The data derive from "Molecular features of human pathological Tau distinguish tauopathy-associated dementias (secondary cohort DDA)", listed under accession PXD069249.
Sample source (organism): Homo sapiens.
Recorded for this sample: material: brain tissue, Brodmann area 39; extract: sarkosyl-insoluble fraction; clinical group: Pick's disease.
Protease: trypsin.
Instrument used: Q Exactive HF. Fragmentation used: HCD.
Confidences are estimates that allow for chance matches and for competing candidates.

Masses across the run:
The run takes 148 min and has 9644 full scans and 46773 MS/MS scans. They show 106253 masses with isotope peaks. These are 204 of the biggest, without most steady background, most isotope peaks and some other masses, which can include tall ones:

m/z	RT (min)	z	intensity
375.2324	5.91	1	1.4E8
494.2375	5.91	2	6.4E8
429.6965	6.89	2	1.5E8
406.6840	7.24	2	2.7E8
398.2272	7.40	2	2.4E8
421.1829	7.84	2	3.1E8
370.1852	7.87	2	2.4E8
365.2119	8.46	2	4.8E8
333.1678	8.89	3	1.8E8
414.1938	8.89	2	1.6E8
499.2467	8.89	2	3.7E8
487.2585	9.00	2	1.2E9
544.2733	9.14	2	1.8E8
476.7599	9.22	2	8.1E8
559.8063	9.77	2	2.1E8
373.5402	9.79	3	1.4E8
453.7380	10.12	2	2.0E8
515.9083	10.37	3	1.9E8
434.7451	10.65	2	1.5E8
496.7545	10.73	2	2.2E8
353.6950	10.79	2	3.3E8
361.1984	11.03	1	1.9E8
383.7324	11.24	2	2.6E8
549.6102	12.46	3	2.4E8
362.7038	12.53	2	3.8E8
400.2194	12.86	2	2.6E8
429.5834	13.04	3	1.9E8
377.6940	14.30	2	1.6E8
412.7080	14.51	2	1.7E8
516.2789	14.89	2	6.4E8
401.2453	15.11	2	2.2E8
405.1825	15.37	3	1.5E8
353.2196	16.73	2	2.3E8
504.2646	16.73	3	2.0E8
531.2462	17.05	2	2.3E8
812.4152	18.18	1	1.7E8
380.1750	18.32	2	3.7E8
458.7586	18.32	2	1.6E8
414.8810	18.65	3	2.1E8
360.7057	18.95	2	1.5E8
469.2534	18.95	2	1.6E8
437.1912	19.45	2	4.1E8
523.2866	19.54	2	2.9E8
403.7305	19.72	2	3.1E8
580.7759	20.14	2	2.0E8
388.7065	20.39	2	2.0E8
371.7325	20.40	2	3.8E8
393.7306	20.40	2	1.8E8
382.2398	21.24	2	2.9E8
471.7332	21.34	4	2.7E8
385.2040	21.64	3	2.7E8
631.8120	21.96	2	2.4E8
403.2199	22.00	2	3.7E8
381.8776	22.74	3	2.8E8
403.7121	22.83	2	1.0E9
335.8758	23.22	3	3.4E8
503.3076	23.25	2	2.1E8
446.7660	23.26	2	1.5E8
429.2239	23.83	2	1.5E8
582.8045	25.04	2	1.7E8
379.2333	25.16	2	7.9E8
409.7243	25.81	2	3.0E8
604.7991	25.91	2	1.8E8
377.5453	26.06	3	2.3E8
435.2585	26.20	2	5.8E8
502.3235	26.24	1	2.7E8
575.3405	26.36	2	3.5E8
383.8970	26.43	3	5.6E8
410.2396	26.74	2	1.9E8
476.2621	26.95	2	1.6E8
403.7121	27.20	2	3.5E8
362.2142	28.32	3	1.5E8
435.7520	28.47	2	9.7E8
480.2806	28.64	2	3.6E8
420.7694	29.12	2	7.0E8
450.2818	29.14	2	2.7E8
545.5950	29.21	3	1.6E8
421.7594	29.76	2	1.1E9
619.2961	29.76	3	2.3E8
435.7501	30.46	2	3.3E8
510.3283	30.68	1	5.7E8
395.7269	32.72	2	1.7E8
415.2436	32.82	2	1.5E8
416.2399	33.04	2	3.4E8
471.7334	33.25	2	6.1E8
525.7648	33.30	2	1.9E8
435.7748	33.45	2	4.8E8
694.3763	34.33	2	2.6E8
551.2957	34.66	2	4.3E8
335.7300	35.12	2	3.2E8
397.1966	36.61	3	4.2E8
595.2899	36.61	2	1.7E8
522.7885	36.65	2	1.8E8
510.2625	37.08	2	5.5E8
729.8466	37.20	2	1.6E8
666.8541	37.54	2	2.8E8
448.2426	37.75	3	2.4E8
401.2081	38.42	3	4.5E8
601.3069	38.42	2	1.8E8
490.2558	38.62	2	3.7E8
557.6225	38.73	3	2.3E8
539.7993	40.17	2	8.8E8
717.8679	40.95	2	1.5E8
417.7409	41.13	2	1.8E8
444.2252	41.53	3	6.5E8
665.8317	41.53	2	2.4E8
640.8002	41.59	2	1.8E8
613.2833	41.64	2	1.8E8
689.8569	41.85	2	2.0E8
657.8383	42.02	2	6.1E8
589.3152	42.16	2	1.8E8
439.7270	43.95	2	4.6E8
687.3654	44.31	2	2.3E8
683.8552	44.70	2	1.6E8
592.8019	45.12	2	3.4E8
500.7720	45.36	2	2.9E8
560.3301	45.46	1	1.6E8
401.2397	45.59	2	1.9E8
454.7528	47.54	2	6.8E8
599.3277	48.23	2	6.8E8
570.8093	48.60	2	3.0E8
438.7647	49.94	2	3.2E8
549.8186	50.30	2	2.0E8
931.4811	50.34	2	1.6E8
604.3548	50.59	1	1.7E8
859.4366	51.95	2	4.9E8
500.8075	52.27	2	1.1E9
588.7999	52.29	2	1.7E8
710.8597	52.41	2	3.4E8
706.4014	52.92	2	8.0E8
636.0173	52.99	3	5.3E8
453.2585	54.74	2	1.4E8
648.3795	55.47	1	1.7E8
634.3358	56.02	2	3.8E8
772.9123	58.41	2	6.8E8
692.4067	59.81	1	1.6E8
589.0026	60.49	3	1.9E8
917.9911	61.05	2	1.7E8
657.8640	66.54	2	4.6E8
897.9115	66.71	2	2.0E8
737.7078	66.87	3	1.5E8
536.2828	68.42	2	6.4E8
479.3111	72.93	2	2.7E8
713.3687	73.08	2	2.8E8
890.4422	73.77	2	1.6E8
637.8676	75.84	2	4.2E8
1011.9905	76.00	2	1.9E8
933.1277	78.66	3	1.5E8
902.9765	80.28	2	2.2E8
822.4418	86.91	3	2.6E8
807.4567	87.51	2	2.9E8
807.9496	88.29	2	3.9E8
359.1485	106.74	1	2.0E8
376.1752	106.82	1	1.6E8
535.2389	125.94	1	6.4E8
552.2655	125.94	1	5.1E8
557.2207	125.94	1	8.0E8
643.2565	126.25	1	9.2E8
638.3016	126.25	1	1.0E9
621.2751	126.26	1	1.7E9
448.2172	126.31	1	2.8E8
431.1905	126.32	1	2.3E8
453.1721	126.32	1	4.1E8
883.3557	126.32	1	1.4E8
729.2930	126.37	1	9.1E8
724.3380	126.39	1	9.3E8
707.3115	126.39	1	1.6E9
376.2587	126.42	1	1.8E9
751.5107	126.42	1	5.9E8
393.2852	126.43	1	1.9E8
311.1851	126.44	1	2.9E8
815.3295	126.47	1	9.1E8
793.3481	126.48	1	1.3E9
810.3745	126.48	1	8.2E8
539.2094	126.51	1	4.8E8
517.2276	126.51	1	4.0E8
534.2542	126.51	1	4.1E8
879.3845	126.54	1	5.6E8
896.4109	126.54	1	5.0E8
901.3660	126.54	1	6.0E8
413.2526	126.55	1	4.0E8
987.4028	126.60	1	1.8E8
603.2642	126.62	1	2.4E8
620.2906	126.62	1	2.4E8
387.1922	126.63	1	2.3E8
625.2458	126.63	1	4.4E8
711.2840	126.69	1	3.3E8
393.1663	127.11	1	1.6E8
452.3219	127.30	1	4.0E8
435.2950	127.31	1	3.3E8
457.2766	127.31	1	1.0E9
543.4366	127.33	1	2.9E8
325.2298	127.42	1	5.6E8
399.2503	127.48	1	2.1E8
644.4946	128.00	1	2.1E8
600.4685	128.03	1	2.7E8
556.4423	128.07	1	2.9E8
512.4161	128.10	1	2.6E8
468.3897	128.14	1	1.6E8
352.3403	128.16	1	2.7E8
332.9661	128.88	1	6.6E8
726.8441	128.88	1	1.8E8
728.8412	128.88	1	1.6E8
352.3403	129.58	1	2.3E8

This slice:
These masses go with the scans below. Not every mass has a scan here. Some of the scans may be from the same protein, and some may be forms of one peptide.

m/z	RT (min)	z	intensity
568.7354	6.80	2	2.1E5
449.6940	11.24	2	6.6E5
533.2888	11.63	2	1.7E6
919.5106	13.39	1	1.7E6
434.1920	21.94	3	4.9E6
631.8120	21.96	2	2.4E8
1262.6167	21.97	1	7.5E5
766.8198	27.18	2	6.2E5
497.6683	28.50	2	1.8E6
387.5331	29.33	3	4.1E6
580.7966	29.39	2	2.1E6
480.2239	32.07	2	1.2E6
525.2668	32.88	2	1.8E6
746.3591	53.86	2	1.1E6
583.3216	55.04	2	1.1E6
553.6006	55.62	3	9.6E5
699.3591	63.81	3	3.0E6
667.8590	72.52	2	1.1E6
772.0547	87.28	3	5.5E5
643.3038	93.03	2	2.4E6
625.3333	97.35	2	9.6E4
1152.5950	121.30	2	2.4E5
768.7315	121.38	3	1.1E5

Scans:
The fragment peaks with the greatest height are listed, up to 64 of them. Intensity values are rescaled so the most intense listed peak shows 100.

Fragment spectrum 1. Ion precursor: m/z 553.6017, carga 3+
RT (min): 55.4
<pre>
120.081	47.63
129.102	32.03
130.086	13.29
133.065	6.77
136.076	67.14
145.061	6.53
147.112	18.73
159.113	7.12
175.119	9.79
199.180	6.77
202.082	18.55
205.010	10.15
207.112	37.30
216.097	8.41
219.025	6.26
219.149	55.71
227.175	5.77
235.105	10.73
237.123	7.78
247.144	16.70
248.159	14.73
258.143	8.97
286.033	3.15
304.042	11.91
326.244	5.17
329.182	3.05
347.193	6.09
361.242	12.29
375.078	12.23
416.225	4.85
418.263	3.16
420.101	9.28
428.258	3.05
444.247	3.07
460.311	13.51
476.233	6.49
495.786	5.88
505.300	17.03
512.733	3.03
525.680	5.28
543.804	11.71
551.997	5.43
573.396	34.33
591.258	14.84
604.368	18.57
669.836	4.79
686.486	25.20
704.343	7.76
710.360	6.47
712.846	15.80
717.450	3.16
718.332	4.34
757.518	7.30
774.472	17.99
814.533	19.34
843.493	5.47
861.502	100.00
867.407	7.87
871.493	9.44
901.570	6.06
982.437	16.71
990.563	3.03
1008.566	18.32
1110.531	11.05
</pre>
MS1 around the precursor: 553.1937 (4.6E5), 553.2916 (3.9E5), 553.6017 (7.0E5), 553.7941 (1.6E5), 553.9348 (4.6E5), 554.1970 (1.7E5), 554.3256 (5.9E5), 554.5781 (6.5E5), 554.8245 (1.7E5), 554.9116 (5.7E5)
Assigned peaks: 129.102 y1-H2O; 130.086 y1-NH3; 136.076 immonium Y; 147.112 y1; 207.112 a2; 235.105 b2; 258.143 y2-H2O; 329.182 y3-H2O; 347.193 y3; 476.233 y4; 591.258 y5; 704.343 y6; 712.846 y12++; 867.407 y7; 982.437 y8; 1110.531 y9
Candidate sequences:
- AYSNIKDYIDEAEK 99%
Protein: Laminin subunit alpha-2 (LAMA2, P24043)

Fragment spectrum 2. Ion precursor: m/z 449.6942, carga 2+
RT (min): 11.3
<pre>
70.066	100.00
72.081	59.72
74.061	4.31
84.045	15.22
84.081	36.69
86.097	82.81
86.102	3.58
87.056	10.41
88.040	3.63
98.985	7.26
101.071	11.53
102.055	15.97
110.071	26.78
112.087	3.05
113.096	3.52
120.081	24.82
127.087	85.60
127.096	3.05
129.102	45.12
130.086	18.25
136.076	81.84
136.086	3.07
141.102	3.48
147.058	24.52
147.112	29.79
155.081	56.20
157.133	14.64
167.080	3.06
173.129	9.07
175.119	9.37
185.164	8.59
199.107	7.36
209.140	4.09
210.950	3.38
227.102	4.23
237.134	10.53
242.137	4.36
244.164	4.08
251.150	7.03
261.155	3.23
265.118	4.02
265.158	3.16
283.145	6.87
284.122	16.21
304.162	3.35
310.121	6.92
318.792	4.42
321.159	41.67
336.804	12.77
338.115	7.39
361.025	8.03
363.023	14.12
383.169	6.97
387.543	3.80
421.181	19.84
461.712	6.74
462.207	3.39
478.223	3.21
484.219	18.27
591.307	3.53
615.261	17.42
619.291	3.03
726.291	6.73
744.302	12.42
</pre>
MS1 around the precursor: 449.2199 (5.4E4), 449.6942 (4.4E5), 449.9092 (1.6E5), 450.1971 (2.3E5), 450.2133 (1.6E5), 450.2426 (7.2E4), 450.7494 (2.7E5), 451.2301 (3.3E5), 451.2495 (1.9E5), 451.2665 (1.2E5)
Assigned peaks: 70.066 immonium P; 84.045 immonium E-H2O; 84.081 immonium K-NH3; 102.055 immonium E; 127.087 a2; 129.102 y1-H2O; 130.086 y1-NH3; 136.076 immonium Y; 147.112 y1; 155.081 b2; 199.107 internal-PE-CO; 227.102 internal-PE; 284.122 b3; 310.121 internal-YC[+71.0371]-CO; 321.159 y2; 338.115 internal-YC[+71.0371]; 421.181 y6++; 484.219 y3; 615.261 y4; 726.291 y5-H2O; 744.302 y5
Candidate sequences:
- GPEMYC[+71.0371]K 99%
Protein: Laminin subunit alpha-2 (LAMA2, P24043)

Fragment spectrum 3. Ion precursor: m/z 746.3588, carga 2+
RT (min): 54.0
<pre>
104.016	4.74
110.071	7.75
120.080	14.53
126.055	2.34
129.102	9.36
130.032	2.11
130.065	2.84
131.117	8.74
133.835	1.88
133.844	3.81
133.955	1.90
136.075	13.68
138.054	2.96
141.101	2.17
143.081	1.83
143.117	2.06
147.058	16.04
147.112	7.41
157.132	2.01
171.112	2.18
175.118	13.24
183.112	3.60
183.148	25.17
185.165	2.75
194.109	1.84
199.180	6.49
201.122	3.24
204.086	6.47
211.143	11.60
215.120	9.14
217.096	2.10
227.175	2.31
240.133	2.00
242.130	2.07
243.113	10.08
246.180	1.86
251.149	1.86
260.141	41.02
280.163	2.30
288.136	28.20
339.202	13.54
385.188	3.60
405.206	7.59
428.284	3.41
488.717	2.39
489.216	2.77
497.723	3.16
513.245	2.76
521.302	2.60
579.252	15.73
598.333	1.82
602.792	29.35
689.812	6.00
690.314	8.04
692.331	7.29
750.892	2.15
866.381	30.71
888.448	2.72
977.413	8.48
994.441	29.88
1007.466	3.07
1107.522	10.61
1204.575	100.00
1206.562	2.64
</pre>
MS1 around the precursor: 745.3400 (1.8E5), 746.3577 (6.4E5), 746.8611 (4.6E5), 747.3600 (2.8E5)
Assigned peaks: 175.118 y1; 183.148 internal-PL-CO; 211.143 internal-PL; 260.141 a2; 288.136 b2; 339.202 internal-PLQ; 385.188 b3; 405.206 y3; 488.717 y7-H2O++; 489.216 y7-H2O++ isotope; 497.723 y7++; 513.245 internal-C[+71.0371]PLQ; 579.252 y4; 602.792 y9++; 689.812 y10++; 690.314 y10++ isotope; 692.331 y5; 866.381 y6; 977.413 y7-NH3; 994.441 y7; 1107.522 y8; 1204.575 y9
Candidate sequences:
- IC[+71.0371]PLQC[+71.0371]IC[+71.0371]TER 99%
Protein: Oligodendrocyte-myelin glycoprotein (OMG, P23515)

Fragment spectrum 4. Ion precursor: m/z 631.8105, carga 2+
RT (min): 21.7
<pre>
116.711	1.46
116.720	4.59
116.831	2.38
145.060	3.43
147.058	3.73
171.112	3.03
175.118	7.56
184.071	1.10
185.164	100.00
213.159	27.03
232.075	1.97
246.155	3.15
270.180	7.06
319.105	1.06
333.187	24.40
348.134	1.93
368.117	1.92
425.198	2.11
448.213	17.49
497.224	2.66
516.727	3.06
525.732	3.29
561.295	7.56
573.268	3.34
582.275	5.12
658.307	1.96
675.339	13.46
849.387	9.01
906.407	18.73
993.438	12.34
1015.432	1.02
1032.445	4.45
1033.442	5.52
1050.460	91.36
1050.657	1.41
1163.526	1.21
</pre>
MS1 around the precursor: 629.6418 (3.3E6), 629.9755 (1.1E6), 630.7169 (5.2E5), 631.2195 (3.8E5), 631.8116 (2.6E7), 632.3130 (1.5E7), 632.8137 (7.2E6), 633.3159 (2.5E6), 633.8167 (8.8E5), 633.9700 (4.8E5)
Assigned peaks: 145.060 internal-GS; 171.112 internal-IG; 175.118 y1; 185.164 a2; 213.159 b2; 232.075 internal-GC[+71.0371]; 246.155 y2; 270.180 b3; 319.105 internal-SGC[+71.0371]; 333.187 y3; 425.198 y7++; 448.213 y4; 497.224 y9++; 516.727 y10-H2O++; 525.732 y10++; 561.295 y5; 573.268 y11-H2O++; 582.275 y11++; 658.307 y6-NH3; 675.339 y6; 849.387 y7; 906.407 y8; 993.438 y9; 1032.445 y10-H2O; 1033.442 y10-NH3; 1050.460 y10
Candidate sequences:
- VIGSGC[+71.0371]NLDSAR 99%
Protein: L-lactate dehydrogenase A chain (LDHA, P00338) (or a close relative)

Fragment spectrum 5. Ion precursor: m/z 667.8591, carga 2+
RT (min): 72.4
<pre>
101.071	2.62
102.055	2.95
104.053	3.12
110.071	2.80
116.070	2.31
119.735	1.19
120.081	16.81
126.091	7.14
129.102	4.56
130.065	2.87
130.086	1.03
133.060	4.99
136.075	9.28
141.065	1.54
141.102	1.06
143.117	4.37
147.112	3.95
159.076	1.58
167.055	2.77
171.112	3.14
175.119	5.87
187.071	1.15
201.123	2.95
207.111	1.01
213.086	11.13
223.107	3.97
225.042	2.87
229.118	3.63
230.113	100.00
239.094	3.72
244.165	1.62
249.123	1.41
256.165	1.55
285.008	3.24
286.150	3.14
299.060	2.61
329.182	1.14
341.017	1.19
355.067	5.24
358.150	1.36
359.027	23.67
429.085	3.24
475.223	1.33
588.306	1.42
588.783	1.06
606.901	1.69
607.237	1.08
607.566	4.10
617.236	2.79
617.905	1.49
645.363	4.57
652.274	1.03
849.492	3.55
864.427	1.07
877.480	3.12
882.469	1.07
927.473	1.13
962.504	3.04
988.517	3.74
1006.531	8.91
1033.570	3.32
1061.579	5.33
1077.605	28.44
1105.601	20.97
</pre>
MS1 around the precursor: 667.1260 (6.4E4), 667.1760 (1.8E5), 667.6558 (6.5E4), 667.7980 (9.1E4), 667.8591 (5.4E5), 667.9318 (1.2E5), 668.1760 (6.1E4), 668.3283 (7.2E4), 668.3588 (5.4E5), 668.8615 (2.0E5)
Assigned peaks: 120.081 immonium F; 133.060 y1; 136.075 immonium Y; 201.123 a2; 213.086 y2-NH3; 229.118 b2; 230.113 y2; 329.182 y3; 645.363 b5; 988.517 b8-H2O; 1006.531 b8; 1077.605 a9; 1105.601 b9
Candidate sequences:
- LDFLRPYTVPN 99%
Protein: Proteasome subunit beta type-7 (PSMB7, Q99436)

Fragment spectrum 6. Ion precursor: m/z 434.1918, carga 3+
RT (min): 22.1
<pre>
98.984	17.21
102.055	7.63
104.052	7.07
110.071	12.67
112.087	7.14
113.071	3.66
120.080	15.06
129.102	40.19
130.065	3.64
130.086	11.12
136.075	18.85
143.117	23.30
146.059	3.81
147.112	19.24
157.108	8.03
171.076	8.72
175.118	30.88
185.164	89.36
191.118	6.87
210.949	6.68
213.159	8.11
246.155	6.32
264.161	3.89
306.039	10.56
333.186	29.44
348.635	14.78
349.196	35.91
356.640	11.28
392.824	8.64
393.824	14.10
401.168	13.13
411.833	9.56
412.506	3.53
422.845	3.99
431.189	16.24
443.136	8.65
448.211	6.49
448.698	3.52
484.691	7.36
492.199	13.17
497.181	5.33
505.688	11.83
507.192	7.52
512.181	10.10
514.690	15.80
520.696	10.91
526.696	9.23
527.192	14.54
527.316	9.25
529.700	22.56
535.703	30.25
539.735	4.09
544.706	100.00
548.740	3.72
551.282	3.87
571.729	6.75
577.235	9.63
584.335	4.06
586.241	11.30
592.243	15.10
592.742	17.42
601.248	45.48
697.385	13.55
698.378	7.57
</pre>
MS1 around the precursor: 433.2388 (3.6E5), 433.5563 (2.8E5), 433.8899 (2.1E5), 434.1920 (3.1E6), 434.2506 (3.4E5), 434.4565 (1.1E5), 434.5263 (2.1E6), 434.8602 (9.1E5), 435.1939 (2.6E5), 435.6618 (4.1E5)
Assigned peaks: 112.087 immonium R-NH3; 157.108 y1-H2O; 175.118 y1; 185.164 a2; 213.159 b2; 246.155 y2; 333.186 y3; 348.635 y6-NH3++; 401.168 y11+++; 507.192 y9-H2O++; 535.703 y10-H2O++; 544.706 y10++; 592.243 y11-H2O++; 592.742 y11-H2O++ isotope; 601.248 y11++
Candidate sequences:
- VIGSGC[+71.0371]NLDSAR and a calcium ion in place of two protons (+37.947 Da), position not fixed by the fragments 25%
Protein: L-lactate dehydrogenase A chain (LDHA, P00338) (or a close relative), if the peptide is right

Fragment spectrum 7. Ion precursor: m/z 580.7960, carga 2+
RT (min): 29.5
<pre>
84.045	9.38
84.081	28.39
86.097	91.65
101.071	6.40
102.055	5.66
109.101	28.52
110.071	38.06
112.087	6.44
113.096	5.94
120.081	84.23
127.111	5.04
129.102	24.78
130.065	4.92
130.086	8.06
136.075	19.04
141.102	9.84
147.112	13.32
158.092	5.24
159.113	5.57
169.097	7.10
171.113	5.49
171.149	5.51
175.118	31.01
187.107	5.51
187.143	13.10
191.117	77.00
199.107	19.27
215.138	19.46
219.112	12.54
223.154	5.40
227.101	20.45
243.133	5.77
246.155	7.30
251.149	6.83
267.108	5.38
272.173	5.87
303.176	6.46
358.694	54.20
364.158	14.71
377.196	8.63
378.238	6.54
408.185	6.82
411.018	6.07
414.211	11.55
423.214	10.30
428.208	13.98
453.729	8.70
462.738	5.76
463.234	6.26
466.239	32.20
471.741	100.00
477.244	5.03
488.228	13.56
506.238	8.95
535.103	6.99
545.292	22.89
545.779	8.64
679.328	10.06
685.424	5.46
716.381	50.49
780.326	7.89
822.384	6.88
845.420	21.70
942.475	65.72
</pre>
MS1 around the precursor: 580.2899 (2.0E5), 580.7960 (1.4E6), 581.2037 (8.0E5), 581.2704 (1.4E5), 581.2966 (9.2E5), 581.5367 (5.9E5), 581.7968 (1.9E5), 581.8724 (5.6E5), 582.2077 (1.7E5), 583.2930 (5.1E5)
Assigned peaks: 84.045 immonium E-H2O; 86.097 immonium L/I; 101.071 immonium Q; 102.055 immonium E; 110.071 immonium H; 112.087 immonium R-NH3; 120.081 immonium F; 136.075 immonium Y; 158.092 y1-NH3; 175.118 y1; 191.117 a2; 199.107 internal-PE-CO; 219.112 b2; 223.154 internal-HL-CO; 227.101 internal-PE; 251.149 internal-HL; 267.108 internal-EH; 303.176 y2; 358.694 y5++; 364.158 internal-PEH; 414.211 y6-H2O++; 423.214 y6++; 462.738 y7-H2O++; 466.239 y3; 471.741 y7++; 477.244 internal-PEHL; 716.381 y5; 845.420 y6; 942.475 y7
Candidate sequences:
- AFPEHLYQR 99%
Protein: Dihydropyrimidinase-related protein 1 (CRMP1, Q14194)

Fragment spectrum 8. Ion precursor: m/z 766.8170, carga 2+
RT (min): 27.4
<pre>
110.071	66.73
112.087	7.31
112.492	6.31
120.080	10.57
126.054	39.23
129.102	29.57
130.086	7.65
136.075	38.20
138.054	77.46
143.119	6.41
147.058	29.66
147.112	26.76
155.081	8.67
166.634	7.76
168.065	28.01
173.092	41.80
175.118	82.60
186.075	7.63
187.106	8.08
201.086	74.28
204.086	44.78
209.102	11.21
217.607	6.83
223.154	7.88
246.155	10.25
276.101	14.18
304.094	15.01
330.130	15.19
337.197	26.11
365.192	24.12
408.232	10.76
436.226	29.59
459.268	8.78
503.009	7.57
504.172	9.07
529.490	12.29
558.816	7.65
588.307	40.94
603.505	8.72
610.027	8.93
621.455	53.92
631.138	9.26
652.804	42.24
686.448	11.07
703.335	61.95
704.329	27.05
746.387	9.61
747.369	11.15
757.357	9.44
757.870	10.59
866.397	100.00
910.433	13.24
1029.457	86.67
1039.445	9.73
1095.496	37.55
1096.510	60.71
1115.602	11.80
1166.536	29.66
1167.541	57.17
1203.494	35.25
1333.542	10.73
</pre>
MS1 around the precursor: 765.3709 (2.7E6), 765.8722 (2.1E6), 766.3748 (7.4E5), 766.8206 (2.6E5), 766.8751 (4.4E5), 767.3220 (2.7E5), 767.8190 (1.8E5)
Assigned peaks: 112.087 immonium R-NH3; 136.075 immonium Y; 173.092 a2; 175.118 y1; 201.086 b2; 246.155 y2; 330.130 b3; 459.268 y4; 504.172 b4; 588.307 y5; 703.335 y6; 866.397 y7; 1029.457 y8; 1203.494 y9
Candidate sequences:
- AEEC[+71.0371]YYDENVAR 99%
Protein: Laminin subunit alpha-2 (LAMA2, P24043)

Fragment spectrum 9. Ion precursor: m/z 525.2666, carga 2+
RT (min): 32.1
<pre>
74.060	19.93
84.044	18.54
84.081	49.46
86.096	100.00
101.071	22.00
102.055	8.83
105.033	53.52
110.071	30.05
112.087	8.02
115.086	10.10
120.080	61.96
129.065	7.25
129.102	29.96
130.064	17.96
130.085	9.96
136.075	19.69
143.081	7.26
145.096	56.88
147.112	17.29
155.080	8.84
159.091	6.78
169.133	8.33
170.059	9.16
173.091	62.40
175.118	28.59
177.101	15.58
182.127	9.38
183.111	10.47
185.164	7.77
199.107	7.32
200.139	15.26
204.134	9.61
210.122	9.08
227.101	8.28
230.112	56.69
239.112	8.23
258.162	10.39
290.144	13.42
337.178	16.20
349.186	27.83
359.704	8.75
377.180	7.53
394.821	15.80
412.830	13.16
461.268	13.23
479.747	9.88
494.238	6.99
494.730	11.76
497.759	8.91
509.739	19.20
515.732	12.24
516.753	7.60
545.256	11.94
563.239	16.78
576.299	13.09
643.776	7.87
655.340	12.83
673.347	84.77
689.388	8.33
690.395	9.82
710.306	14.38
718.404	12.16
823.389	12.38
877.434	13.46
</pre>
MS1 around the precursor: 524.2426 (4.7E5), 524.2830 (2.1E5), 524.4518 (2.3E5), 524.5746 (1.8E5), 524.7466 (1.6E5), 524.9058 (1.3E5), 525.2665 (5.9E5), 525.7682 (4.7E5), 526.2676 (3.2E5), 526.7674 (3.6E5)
Assigned peaks: 74.060 a1; 84.081 immonium K-NH3; 86.096 immonium L/I; 101.071 internal-AG-CO; 120.080 immonium F; 129.065 internal-AG; 129.102 y1-H2O; 130.085 y1-NH3; 145.096 a2; 147.112 y1; 155.080 b2-H2O; 173.091 b2; 204.134 y2; 230.112 b3; 337.178 y7++; 349.186 a4; 377.180 b4; 461.268 y5; 516.753 precursor-NH3++; 576.299 y6; 655.340 y7-H2O; 673.347 y7; 877.434 y9
Candidate sequences:
- TAGFPN[+0.9840]GSLGK 99%
Protein: G-protein coupled receptor family C group 5 member B (GPRC5B, Q9NZH0)

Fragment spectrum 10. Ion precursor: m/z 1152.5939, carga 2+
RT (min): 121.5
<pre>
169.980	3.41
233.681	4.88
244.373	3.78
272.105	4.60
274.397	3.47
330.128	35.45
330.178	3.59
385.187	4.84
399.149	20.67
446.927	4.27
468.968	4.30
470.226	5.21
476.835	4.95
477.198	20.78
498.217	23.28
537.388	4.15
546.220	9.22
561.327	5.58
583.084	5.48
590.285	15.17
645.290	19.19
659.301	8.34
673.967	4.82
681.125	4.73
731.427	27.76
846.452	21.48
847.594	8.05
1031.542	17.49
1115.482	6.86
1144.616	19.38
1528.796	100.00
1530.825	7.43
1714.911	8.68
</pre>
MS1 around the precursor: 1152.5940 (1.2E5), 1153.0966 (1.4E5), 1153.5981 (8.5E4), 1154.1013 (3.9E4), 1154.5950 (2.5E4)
Assigned peaks: 272.105 internal-PC[+71.0371]; 330.128 b3; 385.187 internal-PC[+71.0371]I; 477.198 b4; 561.327 y5; 590.285 b5; 659.301 b6-H2O; 731.427 y7; 846.452 y8; 1031.542 y10; 1144.616 y11; 1528.796 y14; 1714.911 y16
Candidate sequences:
- DDVFLSVPC[+71.0371]ILGQN[+0.9840]GISDLVK 90%
Protein: L-lactate dehydrogenase A chain (LDHA, P00338)

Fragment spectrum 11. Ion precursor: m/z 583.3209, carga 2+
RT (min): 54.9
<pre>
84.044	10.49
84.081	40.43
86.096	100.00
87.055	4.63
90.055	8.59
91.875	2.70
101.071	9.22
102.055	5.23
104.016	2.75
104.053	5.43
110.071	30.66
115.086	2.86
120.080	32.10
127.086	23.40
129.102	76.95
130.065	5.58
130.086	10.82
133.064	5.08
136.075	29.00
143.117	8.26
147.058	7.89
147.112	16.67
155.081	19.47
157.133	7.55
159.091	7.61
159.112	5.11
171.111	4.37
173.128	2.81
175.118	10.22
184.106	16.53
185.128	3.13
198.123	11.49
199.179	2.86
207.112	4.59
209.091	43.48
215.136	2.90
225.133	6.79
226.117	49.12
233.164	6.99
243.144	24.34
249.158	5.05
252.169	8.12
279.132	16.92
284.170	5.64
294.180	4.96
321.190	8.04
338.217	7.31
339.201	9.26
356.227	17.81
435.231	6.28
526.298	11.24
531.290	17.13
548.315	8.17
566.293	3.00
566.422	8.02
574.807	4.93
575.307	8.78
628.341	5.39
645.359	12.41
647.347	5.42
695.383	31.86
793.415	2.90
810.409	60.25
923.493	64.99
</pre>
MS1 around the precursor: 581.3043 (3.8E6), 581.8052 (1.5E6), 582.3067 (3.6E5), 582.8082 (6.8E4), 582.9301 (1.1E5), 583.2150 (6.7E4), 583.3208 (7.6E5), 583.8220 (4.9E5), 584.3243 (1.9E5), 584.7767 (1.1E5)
Assigned peaks: 84.081 immonium K-NH3; 86.096 immonium L/I; 87.055 a1; 120.080 immonium F; 136.075 immonium Y; 225.133 b2-H2O; 226.117 b2-NH3; 243.144 b2; 279.132 y2; 338.217 b3-H2O; 339.201 b3-NH3; 356.227 b3; 435.231 y3; 526.298 y8++; 531.290 y4-NH3; 548.315 y4; 574.807 precursor-NH3++; 695.383 y5; 810.409 y6; 923.493 y7
Candidate sequences:
- NKLDFLRPY 99%
Protein: Proteasome subunit beta type-7 (PSMB7, Q99436)

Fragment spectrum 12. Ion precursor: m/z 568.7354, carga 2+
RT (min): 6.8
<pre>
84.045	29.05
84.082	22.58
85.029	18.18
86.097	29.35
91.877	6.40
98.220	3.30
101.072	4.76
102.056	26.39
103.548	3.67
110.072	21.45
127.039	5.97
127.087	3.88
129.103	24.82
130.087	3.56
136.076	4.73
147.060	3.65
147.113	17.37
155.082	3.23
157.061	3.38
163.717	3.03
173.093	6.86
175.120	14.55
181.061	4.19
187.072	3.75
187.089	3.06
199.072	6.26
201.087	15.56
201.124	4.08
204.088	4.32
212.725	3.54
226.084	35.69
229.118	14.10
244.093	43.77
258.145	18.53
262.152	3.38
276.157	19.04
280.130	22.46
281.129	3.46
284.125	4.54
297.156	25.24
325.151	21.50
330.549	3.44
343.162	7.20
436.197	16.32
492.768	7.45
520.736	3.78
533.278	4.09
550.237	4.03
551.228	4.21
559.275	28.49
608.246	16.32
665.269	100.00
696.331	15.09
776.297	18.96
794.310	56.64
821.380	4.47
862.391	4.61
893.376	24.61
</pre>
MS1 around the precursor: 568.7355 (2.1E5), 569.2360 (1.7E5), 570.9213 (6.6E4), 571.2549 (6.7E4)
Assigned peaks: 84.045 immonium E-H2O; 102.056 a1; 175.120 y1; 187.072 internal-EG; 201.124 internal-VE-CO; 226.084 b2-H2O; 229.118 internal-VE; 244.093 b2; 262.152 y2; 325.151 b3-H2O; 343.162 b3; 436.197 y3; 551.228 y4; 608.246 y5; 665.269 y6; 776.297 y7-H2O; 794.310 y7; 893.376 y8
Candidate sequences:
- ENVEGGDC[+71.0371]SR 99%
Protein: Laminin subunit alpha-2 (LAMA2, P24043)

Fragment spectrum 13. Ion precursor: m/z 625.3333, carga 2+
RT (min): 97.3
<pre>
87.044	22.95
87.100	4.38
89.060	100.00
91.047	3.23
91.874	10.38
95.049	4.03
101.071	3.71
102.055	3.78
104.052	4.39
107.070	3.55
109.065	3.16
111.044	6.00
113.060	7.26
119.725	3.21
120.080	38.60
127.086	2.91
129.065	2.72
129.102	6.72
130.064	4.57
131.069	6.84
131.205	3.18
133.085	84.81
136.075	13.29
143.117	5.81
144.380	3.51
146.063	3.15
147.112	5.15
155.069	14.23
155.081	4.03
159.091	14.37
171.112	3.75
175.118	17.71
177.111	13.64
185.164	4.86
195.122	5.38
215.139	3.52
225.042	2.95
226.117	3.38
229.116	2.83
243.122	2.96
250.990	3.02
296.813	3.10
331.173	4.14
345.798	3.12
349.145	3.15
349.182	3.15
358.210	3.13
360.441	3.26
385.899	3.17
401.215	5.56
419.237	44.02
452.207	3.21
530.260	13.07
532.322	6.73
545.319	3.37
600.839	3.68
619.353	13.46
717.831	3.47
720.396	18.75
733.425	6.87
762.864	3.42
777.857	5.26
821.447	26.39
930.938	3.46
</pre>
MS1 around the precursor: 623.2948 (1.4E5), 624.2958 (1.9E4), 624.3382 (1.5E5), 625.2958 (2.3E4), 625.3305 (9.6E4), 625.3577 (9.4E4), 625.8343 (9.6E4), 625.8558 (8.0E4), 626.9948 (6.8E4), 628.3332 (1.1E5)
Assigned peaks: 101.071 immonium Q; 120.080 immonium F; 175.118 y1; 358.210 internal-IPF; 419.237 y3; 530.260 b5; 532.322 y4; 619.353 y5; 720.396 y6; 821.447 y7
Candidate sequences:
- [-17.0265]-QFGLTTSIPFR 99%
Protein: Laminin subunit alpha-2 (LAMA2, P24043)

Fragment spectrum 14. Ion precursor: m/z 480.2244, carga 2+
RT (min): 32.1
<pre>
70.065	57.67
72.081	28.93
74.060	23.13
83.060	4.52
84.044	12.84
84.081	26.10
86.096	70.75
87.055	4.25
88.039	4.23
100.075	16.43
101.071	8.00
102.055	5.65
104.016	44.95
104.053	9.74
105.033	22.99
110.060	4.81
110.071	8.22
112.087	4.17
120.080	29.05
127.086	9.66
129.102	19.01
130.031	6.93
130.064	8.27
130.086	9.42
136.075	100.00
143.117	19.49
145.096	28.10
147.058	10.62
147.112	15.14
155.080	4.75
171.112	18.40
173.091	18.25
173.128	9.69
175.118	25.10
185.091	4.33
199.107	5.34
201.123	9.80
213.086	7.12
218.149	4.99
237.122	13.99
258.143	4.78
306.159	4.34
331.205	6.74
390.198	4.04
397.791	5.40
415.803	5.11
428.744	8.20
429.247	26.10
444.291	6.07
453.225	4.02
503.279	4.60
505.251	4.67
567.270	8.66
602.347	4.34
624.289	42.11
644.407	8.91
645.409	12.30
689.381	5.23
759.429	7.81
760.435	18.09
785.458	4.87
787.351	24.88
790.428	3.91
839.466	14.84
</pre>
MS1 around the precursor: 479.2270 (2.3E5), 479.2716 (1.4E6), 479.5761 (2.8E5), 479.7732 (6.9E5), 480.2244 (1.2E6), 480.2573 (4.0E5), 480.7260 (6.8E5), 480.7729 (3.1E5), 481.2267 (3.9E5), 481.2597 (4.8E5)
Assigned peaks: 74.060 immonium T; 87.055 immonium N; 104.053 immonium M; 112.087 immonium R-NH3; 120.080 immonium F; 136.075 immonium Y; 145.096 a2; 155.080 b2-H2O; 173.091 b2; 175.118 y1; 306.159 y2; 453.225 y3; 567.270 y4; 624.289 y5; 787.351 y6
Candidate sequences:
- ATYGNFMR 99%
Protein: Laminin subunit alpha-2 (LAMA2, P24043)

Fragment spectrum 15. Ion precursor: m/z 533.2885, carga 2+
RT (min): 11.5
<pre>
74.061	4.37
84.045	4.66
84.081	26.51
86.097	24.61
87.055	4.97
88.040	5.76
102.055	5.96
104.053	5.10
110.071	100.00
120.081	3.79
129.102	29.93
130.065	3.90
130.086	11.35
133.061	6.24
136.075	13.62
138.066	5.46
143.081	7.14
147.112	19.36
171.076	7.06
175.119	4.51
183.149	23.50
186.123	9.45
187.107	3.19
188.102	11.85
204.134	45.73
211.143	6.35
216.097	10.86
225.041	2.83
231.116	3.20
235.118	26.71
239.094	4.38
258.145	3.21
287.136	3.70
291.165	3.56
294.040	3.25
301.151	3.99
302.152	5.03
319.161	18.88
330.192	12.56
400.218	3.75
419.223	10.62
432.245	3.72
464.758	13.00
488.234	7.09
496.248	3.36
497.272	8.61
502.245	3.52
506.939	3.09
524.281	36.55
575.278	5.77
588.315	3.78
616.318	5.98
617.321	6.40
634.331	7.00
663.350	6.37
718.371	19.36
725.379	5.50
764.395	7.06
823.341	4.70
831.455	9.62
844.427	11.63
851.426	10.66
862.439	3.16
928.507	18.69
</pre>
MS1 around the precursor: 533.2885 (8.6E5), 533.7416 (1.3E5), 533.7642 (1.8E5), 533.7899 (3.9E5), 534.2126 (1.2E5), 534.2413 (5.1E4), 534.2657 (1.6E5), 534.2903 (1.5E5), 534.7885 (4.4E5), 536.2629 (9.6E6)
Assigned peaks: 74.061 immonium T; 84.081 immonium K-NH3; 86.097 immonium L/I; 87.055 immonium N; 88.040 immonium D; 110.071 immonium H; 129.102 y1-H2O; 130.086 y1-NH3; 147.112 y1; 183.149 internal-PI-CO; 186.123 y2-H2O; 187.107 y2-NH3; 188.102 internal-TN-CO; 204.134 y2; 211.143 internal-PI; 216.097 internal-TN; 235.118 b2; 287.136 internal-TNA; 301.151 y3-H2O; 319.161 y3; 330.192 b3-H2O; 400.218 internal-ITNA; 432.245 y4; 464.758 y9++; 497.272 internal-PITNA; 524.281 precursor-H2O++; 616.318 b6-H2O; 617.321 y6; 634.331 b6; 718.371 y7; 831.455 y8; 844.427 b8-H2O; 862.439 b8; 928.507 y9
Candidate sequences:
- HPITNAIDGK 99%
Protein: Laminin subunit alpha-2 (LAMA2, P24043)

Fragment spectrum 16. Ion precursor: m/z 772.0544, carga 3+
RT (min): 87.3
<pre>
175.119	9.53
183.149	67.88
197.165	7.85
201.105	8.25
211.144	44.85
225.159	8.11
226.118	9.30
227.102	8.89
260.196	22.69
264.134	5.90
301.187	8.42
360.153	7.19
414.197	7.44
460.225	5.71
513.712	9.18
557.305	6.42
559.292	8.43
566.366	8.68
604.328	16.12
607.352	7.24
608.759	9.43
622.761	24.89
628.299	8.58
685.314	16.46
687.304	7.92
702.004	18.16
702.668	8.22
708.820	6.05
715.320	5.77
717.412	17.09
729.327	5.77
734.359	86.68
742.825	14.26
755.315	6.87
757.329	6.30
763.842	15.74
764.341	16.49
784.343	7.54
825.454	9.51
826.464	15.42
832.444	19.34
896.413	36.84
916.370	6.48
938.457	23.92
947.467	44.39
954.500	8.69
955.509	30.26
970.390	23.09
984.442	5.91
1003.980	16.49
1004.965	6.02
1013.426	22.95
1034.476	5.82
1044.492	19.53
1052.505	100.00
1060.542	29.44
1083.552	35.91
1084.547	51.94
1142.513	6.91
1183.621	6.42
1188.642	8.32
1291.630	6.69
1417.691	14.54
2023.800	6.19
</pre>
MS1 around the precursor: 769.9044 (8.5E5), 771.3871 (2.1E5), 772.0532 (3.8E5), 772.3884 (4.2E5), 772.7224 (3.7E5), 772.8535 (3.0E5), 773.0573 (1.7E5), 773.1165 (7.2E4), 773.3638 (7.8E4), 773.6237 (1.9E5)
Assigned peaks: 183.149 a2; 211.144 b2; 260.196 y2; 604.328 y5; 687.304 internal-PMSEEL; 702.004 y18+++; 717.412 y6; 734.359 y19+++; 784.343 b7; 832.444 y7; 938.457 y16++; 947.467 y8; 1003.980 y17++; 1052.505 y18++; 1060.542 y9; 1188.642 y10
Candidate sequences:
- LPPMSEELNDKIDDLSQEIK 99%
Protein: Laminin subunit alpha-2 (LAMA2, P24043)

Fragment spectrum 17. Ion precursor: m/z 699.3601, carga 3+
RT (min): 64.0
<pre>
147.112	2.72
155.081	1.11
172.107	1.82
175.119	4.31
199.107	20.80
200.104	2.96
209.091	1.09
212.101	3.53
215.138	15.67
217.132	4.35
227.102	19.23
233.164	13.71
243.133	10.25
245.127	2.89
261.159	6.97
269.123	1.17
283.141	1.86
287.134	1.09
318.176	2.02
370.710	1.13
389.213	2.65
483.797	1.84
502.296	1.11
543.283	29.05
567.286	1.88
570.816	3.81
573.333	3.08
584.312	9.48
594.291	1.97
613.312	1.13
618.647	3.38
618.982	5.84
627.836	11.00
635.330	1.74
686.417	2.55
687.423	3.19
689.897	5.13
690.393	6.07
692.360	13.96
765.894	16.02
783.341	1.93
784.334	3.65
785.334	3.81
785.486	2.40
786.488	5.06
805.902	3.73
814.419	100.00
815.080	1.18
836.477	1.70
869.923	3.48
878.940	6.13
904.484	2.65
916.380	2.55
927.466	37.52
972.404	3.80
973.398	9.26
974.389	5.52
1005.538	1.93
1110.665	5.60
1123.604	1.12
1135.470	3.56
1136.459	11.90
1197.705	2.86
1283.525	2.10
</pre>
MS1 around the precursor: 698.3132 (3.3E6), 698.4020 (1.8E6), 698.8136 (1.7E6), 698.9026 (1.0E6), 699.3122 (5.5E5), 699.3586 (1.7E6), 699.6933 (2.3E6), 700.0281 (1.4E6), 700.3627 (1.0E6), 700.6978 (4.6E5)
Assigned peaks: 155.081 internal-PG; 172.107 y3++; 175.119 y1; 199.107 internal-EP-CO; 209.091 internal-EP-H2O; 215.138 a2; 217.132 internal-PF-CO; 227.102 internal-EP; 243.133 b2; 245.127 internal-PF; 370.710 y7++; 483.797 y9++; 567.286 y6-NH3; 570.816 y10++; 584.312 y6; 618.647 y16+++; 618.982 y16+++ isotope; 627.836 y11++; 692.360 y12++; 765.894 y13++; 805.902 y14-NH3++; 814.419 y14++; 836.477 y8-NH3; 878.940 y15++; 927.466 y16++; 1123.604 y10-NH3
Candidate sequences:
- IEPEPFENC[+71.0371]LLRPGSPAR 99%
Protein: Glutathione synthetase (GSS, P48637)

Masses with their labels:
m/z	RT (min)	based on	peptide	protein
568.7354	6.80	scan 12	ENVEGGDC[+71.0371]SR	LAMA2
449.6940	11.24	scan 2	GPEMYC[+71.0371]K	LAMA2
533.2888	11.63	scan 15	HPITNAIDGK	LAMA2
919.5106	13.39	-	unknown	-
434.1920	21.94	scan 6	VIGSGC[+71.0371]NLDSAR plus a calcium ion in place of two protons (+37.947 Da), site not determined (only a guess)	LDHA (or a close relative), if the peptide is right
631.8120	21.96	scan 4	VIGSGC[+71.0371]NLDSAR	LDHA (or a close relative)
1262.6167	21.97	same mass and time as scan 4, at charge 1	VIGSGC[+71.0371]NLDSAR	LDHA (or a close relative)
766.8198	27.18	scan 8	AEEC[+71.0371]YYDENVAR	LAMA2
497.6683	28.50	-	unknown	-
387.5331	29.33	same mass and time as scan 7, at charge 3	AFPEHLYQR	CRMP1
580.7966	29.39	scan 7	AFPEHLYQR	CRMP1
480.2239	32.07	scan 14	ATYGNFMR	LAMA2
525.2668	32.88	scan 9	TAGFPN[+0.9840]GSLGK	GPRC5B
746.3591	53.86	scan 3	IC[+71.0371]PLQC[+71.0371]IC[+71.0371]TER	OMG
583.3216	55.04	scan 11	NKLDFLRPY	PSMB7
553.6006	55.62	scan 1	AYSNIKDYIDEAEK	LAMA2
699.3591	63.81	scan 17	IEPEPFENC[+71.0371]LLRPGSPAR	GSS
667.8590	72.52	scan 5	LDFLRPYTVPN	PSMB7
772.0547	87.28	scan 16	LPPMSEELNDKIDDLSQEIK	LAMA2
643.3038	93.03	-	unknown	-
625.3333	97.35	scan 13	[-17.0265]-QFGLTTSIPFR	LAMA2
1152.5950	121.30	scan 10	DDVFLSVPC[+71.0371]ILGQN[+0.9840]GISDLVK	LDHA
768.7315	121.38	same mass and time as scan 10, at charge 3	DDVFLSVPC[+71.0371]ILGQN[+0.9840]GISDLVK	LDHA

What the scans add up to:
- Scans 1, 2, 8, 12, 13, 14, 15 and 16: 8 peptides of Laminin subunit alpha-2 (LAMA2, P24043). These scans cover residues 62-68, 97-106, 350-361, 490-499, 1343-1350, 1863-1882, 1927-1940 and 3075-3085 of its 3122 residues.
- Scans 4 and 10: 2 peptides of L-lactate dehydrogenase A chain (LDHA, P00338). These scans cover residues 158-169 and 285-305 of its 332 residues. 1 of the peptides could also come from a close relative. Scan 6 may belong here too.
- Scans 5 and 11: 2 peptides of Proteasome subunit beta type-7 (PSMB7, Q99436). These scans cover residues 224-236 of its 277 residues.